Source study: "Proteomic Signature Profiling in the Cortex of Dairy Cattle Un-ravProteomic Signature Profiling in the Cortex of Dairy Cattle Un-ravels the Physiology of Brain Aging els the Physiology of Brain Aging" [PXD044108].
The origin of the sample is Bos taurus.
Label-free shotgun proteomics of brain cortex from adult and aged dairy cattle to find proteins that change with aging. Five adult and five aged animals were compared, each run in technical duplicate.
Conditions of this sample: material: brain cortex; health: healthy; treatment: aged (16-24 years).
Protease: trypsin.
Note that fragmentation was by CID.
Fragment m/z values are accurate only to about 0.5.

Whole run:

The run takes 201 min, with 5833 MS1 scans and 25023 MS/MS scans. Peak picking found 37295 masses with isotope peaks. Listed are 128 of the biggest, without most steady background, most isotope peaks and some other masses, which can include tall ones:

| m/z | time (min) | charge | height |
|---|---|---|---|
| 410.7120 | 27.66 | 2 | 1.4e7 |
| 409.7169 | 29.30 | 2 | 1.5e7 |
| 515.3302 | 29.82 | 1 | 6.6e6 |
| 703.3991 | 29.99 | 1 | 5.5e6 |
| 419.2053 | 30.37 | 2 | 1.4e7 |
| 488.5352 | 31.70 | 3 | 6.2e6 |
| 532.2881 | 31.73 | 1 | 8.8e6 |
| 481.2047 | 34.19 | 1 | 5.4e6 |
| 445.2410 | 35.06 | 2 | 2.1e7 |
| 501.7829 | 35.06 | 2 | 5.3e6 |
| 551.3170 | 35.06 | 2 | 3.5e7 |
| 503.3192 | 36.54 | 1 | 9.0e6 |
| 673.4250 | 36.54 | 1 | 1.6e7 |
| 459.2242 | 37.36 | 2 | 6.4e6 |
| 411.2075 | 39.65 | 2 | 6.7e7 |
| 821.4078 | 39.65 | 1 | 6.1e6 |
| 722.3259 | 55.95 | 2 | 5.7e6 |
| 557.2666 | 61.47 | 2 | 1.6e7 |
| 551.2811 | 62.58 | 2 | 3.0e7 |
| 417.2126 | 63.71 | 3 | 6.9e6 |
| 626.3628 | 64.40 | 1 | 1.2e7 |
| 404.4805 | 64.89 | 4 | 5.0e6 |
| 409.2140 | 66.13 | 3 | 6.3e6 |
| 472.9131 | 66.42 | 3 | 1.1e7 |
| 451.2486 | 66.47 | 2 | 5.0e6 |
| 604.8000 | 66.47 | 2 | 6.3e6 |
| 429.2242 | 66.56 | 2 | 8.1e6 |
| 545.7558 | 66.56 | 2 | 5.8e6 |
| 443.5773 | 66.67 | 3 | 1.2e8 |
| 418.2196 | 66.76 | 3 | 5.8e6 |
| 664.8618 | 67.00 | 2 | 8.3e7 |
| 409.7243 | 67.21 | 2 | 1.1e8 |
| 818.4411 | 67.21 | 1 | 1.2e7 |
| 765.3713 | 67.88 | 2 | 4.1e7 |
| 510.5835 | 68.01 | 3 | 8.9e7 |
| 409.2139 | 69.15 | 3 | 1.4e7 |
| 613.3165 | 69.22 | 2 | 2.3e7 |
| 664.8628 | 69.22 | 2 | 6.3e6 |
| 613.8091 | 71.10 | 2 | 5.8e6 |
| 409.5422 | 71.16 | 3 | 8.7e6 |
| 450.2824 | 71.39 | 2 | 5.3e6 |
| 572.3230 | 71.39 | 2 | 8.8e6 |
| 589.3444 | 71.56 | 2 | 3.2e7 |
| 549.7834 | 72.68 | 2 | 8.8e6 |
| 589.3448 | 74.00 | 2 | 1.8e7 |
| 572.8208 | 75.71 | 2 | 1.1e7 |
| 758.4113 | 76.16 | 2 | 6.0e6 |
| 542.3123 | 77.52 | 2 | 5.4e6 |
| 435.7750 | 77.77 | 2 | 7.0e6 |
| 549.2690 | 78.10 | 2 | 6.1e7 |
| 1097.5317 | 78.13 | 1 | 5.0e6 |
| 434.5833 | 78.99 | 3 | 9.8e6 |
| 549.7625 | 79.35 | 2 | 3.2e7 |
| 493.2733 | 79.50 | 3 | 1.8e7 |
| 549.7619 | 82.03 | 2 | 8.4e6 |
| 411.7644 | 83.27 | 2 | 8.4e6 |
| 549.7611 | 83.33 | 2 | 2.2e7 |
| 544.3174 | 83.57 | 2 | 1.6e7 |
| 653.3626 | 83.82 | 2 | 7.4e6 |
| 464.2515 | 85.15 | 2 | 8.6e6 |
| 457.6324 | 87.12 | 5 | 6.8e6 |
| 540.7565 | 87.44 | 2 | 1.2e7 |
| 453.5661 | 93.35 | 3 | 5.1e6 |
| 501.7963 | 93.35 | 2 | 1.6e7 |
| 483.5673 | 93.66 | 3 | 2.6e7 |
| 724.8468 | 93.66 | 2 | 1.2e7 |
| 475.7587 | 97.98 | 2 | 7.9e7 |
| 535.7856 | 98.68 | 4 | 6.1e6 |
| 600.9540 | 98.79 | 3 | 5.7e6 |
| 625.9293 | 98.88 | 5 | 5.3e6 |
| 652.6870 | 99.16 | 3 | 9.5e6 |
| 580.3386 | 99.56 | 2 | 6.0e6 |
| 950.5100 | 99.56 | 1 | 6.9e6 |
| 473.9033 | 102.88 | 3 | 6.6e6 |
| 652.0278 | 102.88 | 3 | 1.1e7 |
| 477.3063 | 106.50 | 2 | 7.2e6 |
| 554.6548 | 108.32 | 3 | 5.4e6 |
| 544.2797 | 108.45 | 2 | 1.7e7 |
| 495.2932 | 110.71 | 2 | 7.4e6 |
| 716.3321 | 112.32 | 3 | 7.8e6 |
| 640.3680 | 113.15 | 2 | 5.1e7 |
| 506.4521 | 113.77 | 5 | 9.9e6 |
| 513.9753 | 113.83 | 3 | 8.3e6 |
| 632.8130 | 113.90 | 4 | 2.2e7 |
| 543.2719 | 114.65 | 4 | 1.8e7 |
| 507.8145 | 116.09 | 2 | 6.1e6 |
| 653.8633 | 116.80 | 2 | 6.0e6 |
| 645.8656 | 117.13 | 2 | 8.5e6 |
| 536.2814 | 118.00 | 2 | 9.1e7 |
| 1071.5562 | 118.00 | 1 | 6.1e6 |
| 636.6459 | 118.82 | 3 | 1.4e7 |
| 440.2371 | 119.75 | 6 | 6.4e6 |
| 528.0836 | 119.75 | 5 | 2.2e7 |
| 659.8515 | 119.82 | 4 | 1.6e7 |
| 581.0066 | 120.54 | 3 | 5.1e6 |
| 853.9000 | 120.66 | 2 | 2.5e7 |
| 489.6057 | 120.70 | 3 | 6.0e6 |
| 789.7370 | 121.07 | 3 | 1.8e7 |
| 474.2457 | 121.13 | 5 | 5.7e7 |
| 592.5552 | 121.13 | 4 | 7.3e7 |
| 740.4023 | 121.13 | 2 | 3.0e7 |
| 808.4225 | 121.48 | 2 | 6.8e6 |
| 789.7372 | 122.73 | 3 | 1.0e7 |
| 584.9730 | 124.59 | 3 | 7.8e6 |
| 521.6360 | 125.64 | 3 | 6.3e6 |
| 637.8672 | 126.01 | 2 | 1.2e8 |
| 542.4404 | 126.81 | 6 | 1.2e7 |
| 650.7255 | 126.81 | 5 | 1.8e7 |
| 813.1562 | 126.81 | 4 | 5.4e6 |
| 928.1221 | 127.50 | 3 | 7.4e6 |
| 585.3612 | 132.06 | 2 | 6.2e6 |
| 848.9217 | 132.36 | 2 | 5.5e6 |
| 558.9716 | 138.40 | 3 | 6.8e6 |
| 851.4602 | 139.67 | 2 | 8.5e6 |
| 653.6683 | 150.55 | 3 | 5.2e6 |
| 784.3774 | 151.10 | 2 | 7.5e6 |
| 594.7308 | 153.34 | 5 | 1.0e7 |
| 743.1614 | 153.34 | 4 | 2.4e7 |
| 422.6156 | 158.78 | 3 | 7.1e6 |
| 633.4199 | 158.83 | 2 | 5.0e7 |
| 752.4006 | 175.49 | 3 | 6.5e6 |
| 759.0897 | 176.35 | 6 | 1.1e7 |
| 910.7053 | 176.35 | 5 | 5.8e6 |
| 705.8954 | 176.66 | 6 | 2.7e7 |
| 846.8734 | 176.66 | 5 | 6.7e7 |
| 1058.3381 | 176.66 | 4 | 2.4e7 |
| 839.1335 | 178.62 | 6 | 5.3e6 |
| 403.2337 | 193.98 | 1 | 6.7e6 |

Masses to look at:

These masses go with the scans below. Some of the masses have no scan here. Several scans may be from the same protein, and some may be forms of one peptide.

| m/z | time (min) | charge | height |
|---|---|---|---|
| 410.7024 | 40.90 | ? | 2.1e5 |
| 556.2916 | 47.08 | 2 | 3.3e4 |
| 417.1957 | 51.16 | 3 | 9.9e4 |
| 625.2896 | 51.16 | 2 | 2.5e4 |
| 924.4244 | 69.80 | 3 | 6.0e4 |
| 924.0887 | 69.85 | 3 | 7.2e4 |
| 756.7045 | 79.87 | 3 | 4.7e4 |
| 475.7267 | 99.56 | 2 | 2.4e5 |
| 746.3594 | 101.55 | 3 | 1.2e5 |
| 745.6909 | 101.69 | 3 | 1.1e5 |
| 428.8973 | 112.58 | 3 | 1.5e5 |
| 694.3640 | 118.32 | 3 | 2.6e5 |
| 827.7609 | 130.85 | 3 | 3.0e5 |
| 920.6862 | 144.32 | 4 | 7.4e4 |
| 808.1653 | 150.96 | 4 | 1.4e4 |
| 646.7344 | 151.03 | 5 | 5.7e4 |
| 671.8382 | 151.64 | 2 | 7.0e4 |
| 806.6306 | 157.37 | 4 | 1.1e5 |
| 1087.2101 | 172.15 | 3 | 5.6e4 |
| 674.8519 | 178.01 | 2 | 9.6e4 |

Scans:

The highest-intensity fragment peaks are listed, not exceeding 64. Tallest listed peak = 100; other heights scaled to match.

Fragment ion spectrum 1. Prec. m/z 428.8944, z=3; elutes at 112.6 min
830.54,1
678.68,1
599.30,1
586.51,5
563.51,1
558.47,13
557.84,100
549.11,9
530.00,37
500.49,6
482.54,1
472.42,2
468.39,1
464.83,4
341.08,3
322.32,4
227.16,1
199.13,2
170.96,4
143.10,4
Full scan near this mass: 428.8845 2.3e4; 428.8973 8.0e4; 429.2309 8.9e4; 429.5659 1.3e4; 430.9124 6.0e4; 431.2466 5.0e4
Top candidate: GLDAHLDQIFR - 0.99
Fragment ions: 143.10 a2, 322.32 y2, 464.83 y7 2+, 500.49 y8 2+, 549.11 y9-H2O 2+, 557.84 y9 2+

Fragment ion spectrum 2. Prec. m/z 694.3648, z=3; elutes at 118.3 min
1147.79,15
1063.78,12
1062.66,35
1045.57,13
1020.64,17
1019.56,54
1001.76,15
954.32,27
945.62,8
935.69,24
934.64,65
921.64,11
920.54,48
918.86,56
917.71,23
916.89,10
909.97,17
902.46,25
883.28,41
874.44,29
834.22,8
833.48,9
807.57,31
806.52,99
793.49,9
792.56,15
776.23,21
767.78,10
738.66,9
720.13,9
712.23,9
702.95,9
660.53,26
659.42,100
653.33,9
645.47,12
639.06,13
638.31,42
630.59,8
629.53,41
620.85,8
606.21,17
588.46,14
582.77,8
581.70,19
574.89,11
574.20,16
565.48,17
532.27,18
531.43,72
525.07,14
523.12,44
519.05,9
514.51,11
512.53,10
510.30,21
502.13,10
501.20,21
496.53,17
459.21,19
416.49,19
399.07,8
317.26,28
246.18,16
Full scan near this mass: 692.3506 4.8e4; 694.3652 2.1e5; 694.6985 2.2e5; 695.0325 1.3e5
Top candidate: ELHLLGEQVQQFQDVAAR - 0.99
Fragment ions: 246.18 y2, 317.26 y3, 416.49 y4, 510.30 b9 2+, 531.43 y5, 532.27 y5 isotope, 565.48 b10-H2O 2+, 581.70 y10 2+, 588.46 b5-H2O, 629.53 b11-H2O 2+, 638.31 b11 2+, 645.47 y11 2+ or b6-H2O, 659.42 y6, 660.53 y6 isotope, 702.95 b12-H2O 2+, 712.23 b12 2+, 738.66 y13 2+, 776.23 b13 2+, 792.56 b7, 793.49 b7 isotope, 806.52 y7, 807.57 y7 isotope, 833.48 b14 2+, 883.28 b15 2+, 918.86 b16 2+, 920.54 b8, 921.64 b8 isotope, 934.64 y8, 935.69 y8 isotope, 954.32 b17 2+, 1019.56 b9, 1020.64 b9 isotope, 1045.57 y9-NH3, 1062.66 y9, 1063.78 y9 isotope, 1147.79 b10

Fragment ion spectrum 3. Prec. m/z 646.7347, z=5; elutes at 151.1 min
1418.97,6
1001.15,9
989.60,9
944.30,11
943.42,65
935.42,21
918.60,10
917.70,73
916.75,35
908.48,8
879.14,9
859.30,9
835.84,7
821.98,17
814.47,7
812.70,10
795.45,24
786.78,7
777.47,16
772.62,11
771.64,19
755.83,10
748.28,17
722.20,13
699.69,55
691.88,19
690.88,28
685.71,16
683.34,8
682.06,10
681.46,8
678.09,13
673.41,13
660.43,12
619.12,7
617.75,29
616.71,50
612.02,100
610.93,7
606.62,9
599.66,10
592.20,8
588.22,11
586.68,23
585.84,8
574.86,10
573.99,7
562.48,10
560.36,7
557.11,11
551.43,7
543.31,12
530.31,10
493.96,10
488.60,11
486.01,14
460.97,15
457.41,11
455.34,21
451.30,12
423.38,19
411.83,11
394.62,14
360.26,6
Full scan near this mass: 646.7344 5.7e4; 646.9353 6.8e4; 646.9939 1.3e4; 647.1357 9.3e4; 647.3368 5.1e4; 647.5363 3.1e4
Top candidate: KIKVDEFVTHSLPFDQINEAFDLMHAGK - 0.90
Fragment ions: 451.30 b4-H2O, 543.31 y5, 599.66 b10 2+, 612.02 y16 3+, 616.71 y11 2+, 673.41 y12 2+, 699.69 b12 2+, 771.64 b20 3+ or y7, 879.14 b15 2+, 916.75 y16 2+, 943.42 b16 2+, 989.60 y9

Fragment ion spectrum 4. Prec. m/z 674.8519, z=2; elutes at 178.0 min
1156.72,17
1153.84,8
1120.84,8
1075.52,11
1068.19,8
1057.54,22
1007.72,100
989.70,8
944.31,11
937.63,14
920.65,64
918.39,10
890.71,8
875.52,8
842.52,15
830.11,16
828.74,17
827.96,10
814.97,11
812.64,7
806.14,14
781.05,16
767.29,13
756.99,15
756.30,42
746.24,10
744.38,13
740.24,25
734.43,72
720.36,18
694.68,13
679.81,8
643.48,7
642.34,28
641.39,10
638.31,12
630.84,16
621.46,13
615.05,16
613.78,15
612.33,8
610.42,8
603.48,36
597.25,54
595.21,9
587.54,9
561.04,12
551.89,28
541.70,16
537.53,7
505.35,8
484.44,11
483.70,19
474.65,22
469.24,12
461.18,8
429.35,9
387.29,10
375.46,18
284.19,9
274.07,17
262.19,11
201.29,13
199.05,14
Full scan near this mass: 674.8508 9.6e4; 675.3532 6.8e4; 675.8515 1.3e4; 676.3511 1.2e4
Top candidate: DLLSWMESIVR - 0.99
Fragment ions: 201.29 a2, 274.07 y2, 387.29 y3, 429.35 b4, 461.18 y7 2+, 474.65 y4, 561.04 y9 2+, 603.48 y5, 734.43 y6, 875.52 b7, 920.65 y7, 989.70 y8-H2O, 1007.72 y8, 1057.54 b9-H2O, 1075.52 b9, 1120.84 y9, 1156.72 b10-H2O

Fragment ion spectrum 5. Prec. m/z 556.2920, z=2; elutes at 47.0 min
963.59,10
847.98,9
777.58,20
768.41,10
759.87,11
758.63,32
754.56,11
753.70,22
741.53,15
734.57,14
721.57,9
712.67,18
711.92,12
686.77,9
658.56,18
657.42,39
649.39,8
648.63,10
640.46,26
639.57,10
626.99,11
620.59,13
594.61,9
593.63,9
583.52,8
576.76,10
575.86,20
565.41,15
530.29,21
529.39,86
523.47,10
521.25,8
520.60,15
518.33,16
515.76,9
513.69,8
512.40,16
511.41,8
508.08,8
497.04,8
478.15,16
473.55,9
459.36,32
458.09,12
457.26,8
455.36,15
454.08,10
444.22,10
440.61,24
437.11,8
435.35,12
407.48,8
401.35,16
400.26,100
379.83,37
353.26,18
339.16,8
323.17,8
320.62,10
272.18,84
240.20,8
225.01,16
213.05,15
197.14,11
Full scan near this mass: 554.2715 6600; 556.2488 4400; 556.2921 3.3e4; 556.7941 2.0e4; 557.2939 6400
Top candidate: [Gln->pyro-Glu]-QIETQEKPR - 0.99
Fragment ions: 197.14 a2, 225.01 b2, 272.18 y2, 379.83 y6 2+, 400.26 y3, 401.35 y3 isotope, 455.36 b4, 529.39 y4, 530.29 y4 isotope, 583.52 b5, 657.42 y5, 658.56 y5 isotope, 758.63 y6

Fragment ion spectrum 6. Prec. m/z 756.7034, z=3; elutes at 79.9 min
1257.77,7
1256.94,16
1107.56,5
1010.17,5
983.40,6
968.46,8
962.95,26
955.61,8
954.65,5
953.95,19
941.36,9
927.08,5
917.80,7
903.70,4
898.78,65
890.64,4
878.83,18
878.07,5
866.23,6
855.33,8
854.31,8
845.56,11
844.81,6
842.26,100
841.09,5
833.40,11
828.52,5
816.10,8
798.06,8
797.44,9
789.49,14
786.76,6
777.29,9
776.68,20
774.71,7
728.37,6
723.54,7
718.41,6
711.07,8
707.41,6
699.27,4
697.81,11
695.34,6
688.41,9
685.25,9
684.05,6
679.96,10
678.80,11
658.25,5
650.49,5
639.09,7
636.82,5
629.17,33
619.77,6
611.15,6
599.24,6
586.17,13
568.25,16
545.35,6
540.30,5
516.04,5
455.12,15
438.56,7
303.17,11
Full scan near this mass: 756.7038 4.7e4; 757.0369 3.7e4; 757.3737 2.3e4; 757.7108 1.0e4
Top candidate: ESQQLMASHPELKEDIEQR - 0.99
Fragment ions: 303.17 y2, 455.12 b4-H2O, 545.35 y4, 568.25 b5-H2O, 586.17 b5, 629.17 y10 2+, 688.41 y11-H2O 2+, 697.81 y11 2+, 699.27 b6-H2O, 776.68 y13 2+, 789.49 y6, 833.40 y14-NH3 2+ or y14-H2O 2+, 842.26 y14 2+, 898.78 y15 2+, 962.95 y16 2+, 1256.94 y10, 1257.77 y10 isotope

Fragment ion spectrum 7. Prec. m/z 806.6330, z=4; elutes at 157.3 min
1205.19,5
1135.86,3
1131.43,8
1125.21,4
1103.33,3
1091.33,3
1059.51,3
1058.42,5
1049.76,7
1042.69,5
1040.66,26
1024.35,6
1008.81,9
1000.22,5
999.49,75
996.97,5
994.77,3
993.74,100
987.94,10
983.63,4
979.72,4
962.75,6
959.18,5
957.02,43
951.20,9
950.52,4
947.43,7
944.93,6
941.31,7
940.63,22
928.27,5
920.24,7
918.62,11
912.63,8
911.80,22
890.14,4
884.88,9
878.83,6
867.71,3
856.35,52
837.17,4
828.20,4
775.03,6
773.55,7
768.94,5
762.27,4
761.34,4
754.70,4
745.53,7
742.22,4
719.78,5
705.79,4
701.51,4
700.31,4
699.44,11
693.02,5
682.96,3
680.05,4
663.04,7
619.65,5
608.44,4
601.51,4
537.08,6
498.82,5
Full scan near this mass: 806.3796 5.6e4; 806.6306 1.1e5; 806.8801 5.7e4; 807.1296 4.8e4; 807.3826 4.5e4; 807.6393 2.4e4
Top candidate: NLQDTENFFQFQGDADDLKAWLQDAHR isolated at M+1 - 0.55; NLQDTENFFQFQGDADDLKAWLQ[Deamidated]DAHR - 0.10; NLQDTENFFQFQ[Deamidated]GDADDLKAWLQDAHR - 0.10; none of these - 0.25
A deamidated peptide is hard to tell from a heavier isotope of the unmodified one.
Fragment ions (first sequence): 699.44 y18-H2O 3+, 856.35 y15 2+, 884.88 y22 3+, 993.74 y17 2+ or b17 2+, 999.49 y25 3+, 1131.43 y19 2+

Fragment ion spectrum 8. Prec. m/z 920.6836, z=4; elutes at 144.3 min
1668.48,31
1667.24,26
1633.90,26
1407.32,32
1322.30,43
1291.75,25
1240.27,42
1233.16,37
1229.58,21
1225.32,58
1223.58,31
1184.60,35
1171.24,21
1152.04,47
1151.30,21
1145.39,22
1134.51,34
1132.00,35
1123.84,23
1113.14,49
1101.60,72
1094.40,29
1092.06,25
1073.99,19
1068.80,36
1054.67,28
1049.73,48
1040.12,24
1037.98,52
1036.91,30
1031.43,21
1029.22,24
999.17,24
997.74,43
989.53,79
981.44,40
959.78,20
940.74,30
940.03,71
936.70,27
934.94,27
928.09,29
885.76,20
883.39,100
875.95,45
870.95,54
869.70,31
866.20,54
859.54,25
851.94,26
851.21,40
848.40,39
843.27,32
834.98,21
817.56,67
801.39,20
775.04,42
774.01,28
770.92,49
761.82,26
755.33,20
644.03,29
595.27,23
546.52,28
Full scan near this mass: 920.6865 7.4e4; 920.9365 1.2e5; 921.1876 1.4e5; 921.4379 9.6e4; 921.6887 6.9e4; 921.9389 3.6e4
Top candidate: EVDDLEQWITEKDTVASSSEMGQDFDHVTVLR - 0.98
Fragment ions: 644.03 y11 2+, 774.01 y13 2+, 775.04 y21 3+, 801.39 b13 2+ or a7, 928.09 b16-H2O 2+, 940.03 y17 2+, 989.53 y18 2+, 1036.91 y27 3+, 1040.12 y19 2+, 1101.60 y9, 1113.14 y29 3+, 1132.00 b20 2+, 1151.30 y30 3+, 1184.60 y31 3+, 1229.58 y10 or b10, 1633.90 y14

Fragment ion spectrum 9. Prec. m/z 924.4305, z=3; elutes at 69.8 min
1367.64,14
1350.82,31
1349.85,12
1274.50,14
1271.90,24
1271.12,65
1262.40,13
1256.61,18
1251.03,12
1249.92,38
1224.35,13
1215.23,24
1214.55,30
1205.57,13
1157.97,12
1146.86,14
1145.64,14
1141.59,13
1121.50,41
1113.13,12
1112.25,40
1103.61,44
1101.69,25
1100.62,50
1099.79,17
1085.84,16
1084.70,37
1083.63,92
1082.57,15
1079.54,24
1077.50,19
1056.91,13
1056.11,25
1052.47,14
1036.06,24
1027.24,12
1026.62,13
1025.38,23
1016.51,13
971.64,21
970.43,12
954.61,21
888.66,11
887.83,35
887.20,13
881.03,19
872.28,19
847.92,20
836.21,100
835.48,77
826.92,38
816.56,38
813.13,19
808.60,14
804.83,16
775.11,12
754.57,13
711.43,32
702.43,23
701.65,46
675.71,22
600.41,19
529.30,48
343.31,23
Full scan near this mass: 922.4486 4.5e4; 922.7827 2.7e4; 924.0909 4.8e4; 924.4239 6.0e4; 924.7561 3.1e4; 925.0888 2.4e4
Top candidate: QTPERTEEEPGLQ[Deamidated]EEEGETAGEAPR isolated at M+1 - 0.70; QTPERTEEEPGLQEEEGETAGEAPR isolated at M+2 - 0.20
A deamidated peptide is hard to tell from a heavier isotope of the unmodified one.
Fragment ions (first sequence): 343.31 y3, 529.30 y5, 600.41 y6, 701.65 y7, 836.21 y16 2+, 887.83 y9, 888.66 y9 isotope, 954.61 b8-NH3, 971.64 b8, 1016.51 y10, 1082.57 b9-H2O, 1100.62 b9, 1101.69 b9 isotope, 1121.50 b20 2+, 1145.64 y11, 1214.55 b22 2+, 1249.92 b23 2+, 1271.12 y23 2+, 1274.50 y12, 1367.64 b12

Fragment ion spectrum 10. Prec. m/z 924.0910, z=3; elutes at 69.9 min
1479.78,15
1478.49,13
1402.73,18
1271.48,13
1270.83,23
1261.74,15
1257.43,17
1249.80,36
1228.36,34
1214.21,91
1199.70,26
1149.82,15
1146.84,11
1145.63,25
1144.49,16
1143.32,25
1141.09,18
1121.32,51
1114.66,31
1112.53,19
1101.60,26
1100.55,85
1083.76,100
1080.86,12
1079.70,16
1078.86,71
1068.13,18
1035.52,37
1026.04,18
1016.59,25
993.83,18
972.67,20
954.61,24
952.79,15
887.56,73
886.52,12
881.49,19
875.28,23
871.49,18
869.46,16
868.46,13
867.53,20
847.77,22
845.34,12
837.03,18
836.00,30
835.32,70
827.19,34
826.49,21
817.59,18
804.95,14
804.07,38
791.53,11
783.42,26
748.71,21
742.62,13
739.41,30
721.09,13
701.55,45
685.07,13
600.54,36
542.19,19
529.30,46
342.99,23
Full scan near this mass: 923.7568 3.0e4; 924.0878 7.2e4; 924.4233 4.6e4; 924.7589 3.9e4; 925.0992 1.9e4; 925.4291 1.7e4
Top candidate: QTPERTEEEPGLQEEEGETAGEAPR isolated at M+1 - 0.60; Q[Deamidated]TPERTEEEPGLQEEEGETAGEAPR - 0.35
A deamidated peptide is hard to tell from a heavier isotope of the unmodified one.
Fragment ions (first sequence): 529.30 y5, 600.54 y6, 701.55 y7, 748.71 b13 2+, 804.07 b14-H2O 2+, 826.49 y16-H2O 2+, 835.32 y16 2+, 847.77 y23 3+, 881.49 y24 3+, 887.56 y9, 954.61 b8-NH3, 1016.59 y10, 1026.04 b18-H2O 2+, 1100.55 b9, 1101.60 b9 isotope, 1121.32 b20 2+, 1145.63 y11, 1149.82 b21 2+, 1214.21 b22 2+, 1249.80 b23 2+, 1261.74 y23-H2O 2+, 1270.83 y23 2+, 1402.73 y13

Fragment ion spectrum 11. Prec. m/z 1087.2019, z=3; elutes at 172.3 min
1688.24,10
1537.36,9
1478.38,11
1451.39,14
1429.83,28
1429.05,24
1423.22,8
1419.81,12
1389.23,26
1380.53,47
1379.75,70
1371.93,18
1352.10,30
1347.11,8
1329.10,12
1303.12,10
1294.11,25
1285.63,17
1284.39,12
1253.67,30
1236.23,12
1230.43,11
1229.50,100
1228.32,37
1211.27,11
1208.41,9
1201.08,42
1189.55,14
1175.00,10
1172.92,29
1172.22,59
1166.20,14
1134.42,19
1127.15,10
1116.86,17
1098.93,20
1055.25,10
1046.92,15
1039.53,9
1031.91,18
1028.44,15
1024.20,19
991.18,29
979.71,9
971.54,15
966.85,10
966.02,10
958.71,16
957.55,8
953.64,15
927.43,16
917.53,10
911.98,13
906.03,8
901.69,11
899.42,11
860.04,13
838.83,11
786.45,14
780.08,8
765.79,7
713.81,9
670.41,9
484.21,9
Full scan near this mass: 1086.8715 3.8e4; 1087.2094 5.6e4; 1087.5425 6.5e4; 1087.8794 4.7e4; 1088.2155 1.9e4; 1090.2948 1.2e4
Top candidate: DATNVGDEGGFAPN[Deamidated]ILENSEALELVKEAIDK - 0.55; DATNVGDEGGFAPNILEN[Deamidated]SEALELVKEAIDK - 0.25; none of these - 0.20
The peaks do not settle the modification site.
Fragment ions (first sequence): 484.21 b5-NH3, 780.08 y14 2+, 899.42 b10-NH3 or b18-H2O 2+, 953.64 y27 3+, 957.55 y17 2+, 1134.42 b12, 1172.22 y21 2+, 1201.08 y22 2+, 1228.32 y11, 1229.50 b24 2+ or y23 2+, 1294.11 y24 2+, 1352.10 y25 2+, 1379.75 y26 2+, 1429.83 y27 2+, 1537.36 y29 2+

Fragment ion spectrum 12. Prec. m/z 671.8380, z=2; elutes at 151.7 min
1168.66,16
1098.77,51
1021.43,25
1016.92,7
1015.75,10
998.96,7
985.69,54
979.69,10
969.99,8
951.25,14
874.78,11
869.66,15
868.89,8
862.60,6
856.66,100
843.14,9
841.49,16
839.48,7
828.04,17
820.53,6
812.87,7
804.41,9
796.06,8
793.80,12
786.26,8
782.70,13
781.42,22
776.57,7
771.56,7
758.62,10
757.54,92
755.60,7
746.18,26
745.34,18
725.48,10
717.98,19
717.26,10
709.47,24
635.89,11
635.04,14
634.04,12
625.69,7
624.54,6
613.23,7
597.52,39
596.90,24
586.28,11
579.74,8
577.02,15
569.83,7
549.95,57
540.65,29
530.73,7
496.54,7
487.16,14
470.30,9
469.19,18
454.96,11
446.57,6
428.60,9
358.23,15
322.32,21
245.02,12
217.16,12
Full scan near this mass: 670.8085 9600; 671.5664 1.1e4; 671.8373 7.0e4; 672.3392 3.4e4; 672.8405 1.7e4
Top candidate: MLLEVC[Carbamidomethyl]QFFR - 0.99
Fragment ions: 217.16 a2, 245.02 b2, 322.32 y2, 358.23 b3, 469.19 y3 or b4-H2O, 487.16 b4, 549.95 y8 2+, 586.28 b5, 597.52 y4, 757.54 y5, 758.62 y5 isotope, 839.48 y6-NH3, 856.66 y6, 985.69 y7, 1021.43 b8, 1098.77 y8, 1168.66 b9

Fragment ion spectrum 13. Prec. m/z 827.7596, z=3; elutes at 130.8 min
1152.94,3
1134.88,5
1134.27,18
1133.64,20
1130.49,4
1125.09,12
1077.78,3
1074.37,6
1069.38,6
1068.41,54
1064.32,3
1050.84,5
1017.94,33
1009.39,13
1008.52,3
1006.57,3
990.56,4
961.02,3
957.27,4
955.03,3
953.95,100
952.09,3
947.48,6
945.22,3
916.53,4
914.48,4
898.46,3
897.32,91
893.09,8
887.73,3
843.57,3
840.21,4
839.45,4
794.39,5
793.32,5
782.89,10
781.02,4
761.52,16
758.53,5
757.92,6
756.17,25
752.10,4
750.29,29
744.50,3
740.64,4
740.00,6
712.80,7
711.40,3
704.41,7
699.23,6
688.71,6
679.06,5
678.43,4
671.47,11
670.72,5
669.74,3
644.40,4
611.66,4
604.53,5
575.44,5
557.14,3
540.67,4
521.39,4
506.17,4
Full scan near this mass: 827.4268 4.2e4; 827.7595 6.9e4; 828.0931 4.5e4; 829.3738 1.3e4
Top candidate: TLMTQIDGVNLAANSLVESN[Deamidated]HPR - 0.50; TLMTQIDGVN[Deamidated]LAANSLVESNHPR - 0.20; TLMTQIDGVNLAANSLVESNHPR isolated at M+1 - 0.20
Fragment ions (first sequence): 671.47 b6-NH3, 839.45 y7, 897.32 y17 2+, 953.95 y18 2+, 1009.39 y19-H2O 2+ or y19-NH3 2+, 1017.94 y19 2+, 1068.41 y20 2+, 1125.09 y21-H2O 2+, 1134.27 y21 2+

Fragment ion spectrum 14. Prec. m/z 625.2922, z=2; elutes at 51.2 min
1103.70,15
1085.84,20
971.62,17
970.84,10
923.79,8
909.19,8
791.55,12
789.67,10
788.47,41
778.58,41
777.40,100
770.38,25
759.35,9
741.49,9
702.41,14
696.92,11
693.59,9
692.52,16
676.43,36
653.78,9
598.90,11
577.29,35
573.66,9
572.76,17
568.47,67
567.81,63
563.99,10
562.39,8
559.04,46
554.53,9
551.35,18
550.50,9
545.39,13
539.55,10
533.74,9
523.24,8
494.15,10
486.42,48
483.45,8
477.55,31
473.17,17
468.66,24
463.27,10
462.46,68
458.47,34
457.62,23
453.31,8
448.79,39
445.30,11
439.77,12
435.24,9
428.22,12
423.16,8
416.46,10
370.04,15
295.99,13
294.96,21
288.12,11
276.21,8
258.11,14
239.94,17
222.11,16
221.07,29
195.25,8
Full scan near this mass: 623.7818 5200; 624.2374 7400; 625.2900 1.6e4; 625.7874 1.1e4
Top candidate: DYGHTVDSVEK - 0.99
Fragment ions: 276.21 y2, 445.30 a4 or y4-NH3, 462.46 y4, 463.27 y4 isotope, 473.17 b4, 486.42 y9 2+, 567.81 y10 2+, 577.29 y5, 676.43 y6, 770.38 b7-H2O, 777.40 y7, 778.58 y7 isotope, 788.47 b7, 971.62 y9, 1103.70 b10

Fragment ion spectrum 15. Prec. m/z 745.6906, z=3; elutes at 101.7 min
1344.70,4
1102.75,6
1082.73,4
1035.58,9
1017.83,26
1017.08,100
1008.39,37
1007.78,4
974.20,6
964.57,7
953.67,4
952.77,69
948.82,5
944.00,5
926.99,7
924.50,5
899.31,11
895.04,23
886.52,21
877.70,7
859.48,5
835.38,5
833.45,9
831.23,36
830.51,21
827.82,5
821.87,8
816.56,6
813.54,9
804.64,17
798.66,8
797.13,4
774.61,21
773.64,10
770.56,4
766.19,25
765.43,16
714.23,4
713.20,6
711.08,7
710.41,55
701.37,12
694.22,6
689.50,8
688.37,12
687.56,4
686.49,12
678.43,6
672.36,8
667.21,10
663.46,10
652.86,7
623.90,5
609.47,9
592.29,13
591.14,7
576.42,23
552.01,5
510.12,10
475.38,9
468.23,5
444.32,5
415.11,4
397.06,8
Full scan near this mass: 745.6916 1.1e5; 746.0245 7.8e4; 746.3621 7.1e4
Top candidate: AMEDQLQSDDLGKDLTSVNR - 0.99
Fragment ions: 475.38 y4, 552.01 y10 2+, 576.42 y5, 609.47 y11 2+, 623.90 b11 2+, 667.21 y12 2+, 688.37 b6, 710.41 y13 2+, 774.61 y14 2+, 804.64 y7, 816.56 b7, 830.51 b15 2+, 831.23 y15 2+, 895.04 y16 2+, 924.50 b17 2+, 952.77 y17 2+, 974.20 b18 2+, 1017.08 y18 2+, 1082.73 y19 2+, 1102.75 y10

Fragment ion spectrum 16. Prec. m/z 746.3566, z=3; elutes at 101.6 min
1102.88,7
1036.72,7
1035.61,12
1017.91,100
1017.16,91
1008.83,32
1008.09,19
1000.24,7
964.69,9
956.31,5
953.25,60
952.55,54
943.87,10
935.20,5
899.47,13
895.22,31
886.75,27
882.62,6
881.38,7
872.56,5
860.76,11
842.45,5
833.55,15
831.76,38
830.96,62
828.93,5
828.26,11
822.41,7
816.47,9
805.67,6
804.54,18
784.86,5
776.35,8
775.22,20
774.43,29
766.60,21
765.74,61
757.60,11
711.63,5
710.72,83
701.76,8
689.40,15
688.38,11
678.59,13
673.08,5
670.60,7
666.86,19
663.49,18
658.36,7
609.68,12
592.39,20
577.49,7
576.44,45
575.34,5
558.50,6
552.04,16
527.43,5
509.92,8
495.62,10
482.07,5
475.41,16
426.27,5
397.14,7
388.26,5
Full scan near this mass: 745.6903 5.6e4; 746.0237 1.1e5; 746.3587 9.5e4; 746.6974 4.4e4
Top candidate: AMEDQLQSDDLGKDLTSVNR isolated at M+2 - 0.85; AMEDQLQ[Deamidated]SDDLGKDLTSVNR isolated at M+1 - 0.15
A deamidated peptide is hard to tell from a heavier isotope of the unmodified one.
Fragment ions (first sequence): 388.26 y3, 475.41 y4, 495.62 y9 2+, 552.04 y10 2+, 575.34 b5, 576.44 y5, 577.49 y5 isotope, 609.68 y11 2+, 666.86 y12 2+, 678.59 y18 3+, 688.38 b6, 689.40 y6, 710.72 y13 2+, 804.54 y7, 805.67 y7 isotope, 816.47 b7, 895.22 y16 2+, 952.55 y17 2+, 1008.09 y18-H2O 2+, 1017.16 y18 2+, 1102.88 y10

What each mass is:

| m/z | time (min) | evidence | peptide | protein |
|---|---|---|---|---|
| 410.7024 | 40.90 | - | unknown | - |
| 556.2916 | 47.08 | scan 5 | [Gln->pyro-Glu]-QIETQEKPR | SPTB |
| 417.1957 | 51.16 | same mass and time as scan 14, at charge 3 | DYGHTVDSVEK | SPTB |
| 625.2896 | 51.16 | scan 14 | DYGHTVDSVEK | SPTB |
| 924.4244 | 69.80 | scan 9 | QTPERTEEEPGLQ[Deamidated]EEEGETAGEAPR isolated at M+1 (uncertain) | SPTB |
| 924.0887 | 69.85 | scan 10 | QTPERTEEEPGLQEEEGETAGEAPR isolated at M+1 (uncertain) | SPTB |
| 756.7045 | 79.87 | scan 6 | ESQQLMASHPELKEDIEQR | SPTB |
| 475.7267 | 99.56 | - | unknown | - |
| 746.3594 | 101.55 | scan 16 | AMEDQLQSDDLGKDLTSVNR isolated at M+2 | SPTB |
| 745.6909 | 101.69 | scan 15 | AMEDQLQSDDLGKDLTSVNR | SPTB |
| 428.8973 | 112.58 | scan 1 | GLDAHLDQIFR | SPTB |
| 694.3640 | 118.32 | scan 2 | ELHLLGEQVQQFQDVAAR | SPTB |
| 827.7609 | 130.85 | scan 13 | TLMTQIDGVNLAANSLVESN[Deamidated]HPR (modification uncertain) | SPTB |
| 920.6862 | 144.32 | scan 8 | EVDDLEQWITEKDTVASSSEMGQDFDHVTVLR | SPTB |
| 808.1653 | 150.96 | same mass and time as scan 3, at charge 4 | KIKVDEFVTHSLPFDQINEAFDLMHAGK | ADH5 |
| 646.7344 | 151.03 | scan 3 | KIKVDEFVTHSLPFDQINEAFDLMHAGK | ADH5 |
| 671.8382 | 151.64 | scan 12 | MLLEVC[Carbamidomethyl]QFFR | SPTB |
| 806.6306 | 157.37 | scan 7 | NLQDTENFFQFQGDADDLKAWLQDAHR isolated at M+1 (uncertain) | SPTB, if the peptide is right |
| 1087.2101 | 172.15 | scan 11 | DATNVGDEGGFAPN[Deamidated]ILENSEALELVKEAIDK (uncertain) | ENO2, if the peptide is right |
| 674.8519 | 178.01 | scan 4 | DLLSWMESIVR | SPTB |

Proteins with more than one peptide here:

- Scans 1, 2, 4, 5, 6, 8, 9, 10, 12, 13, 14, 15 and 16: 11 peptides of Spectrin beta chain (SPTB, F1MKE9). These scans cover residues 688-698, 899-921, 1017-1035, 1397-1416, 1698-1729, 1844-1861, 1914-1933, 2007-2016, 2036-2046 and 2080-2104 of its 2331 residues. Scan 7 may belong here too.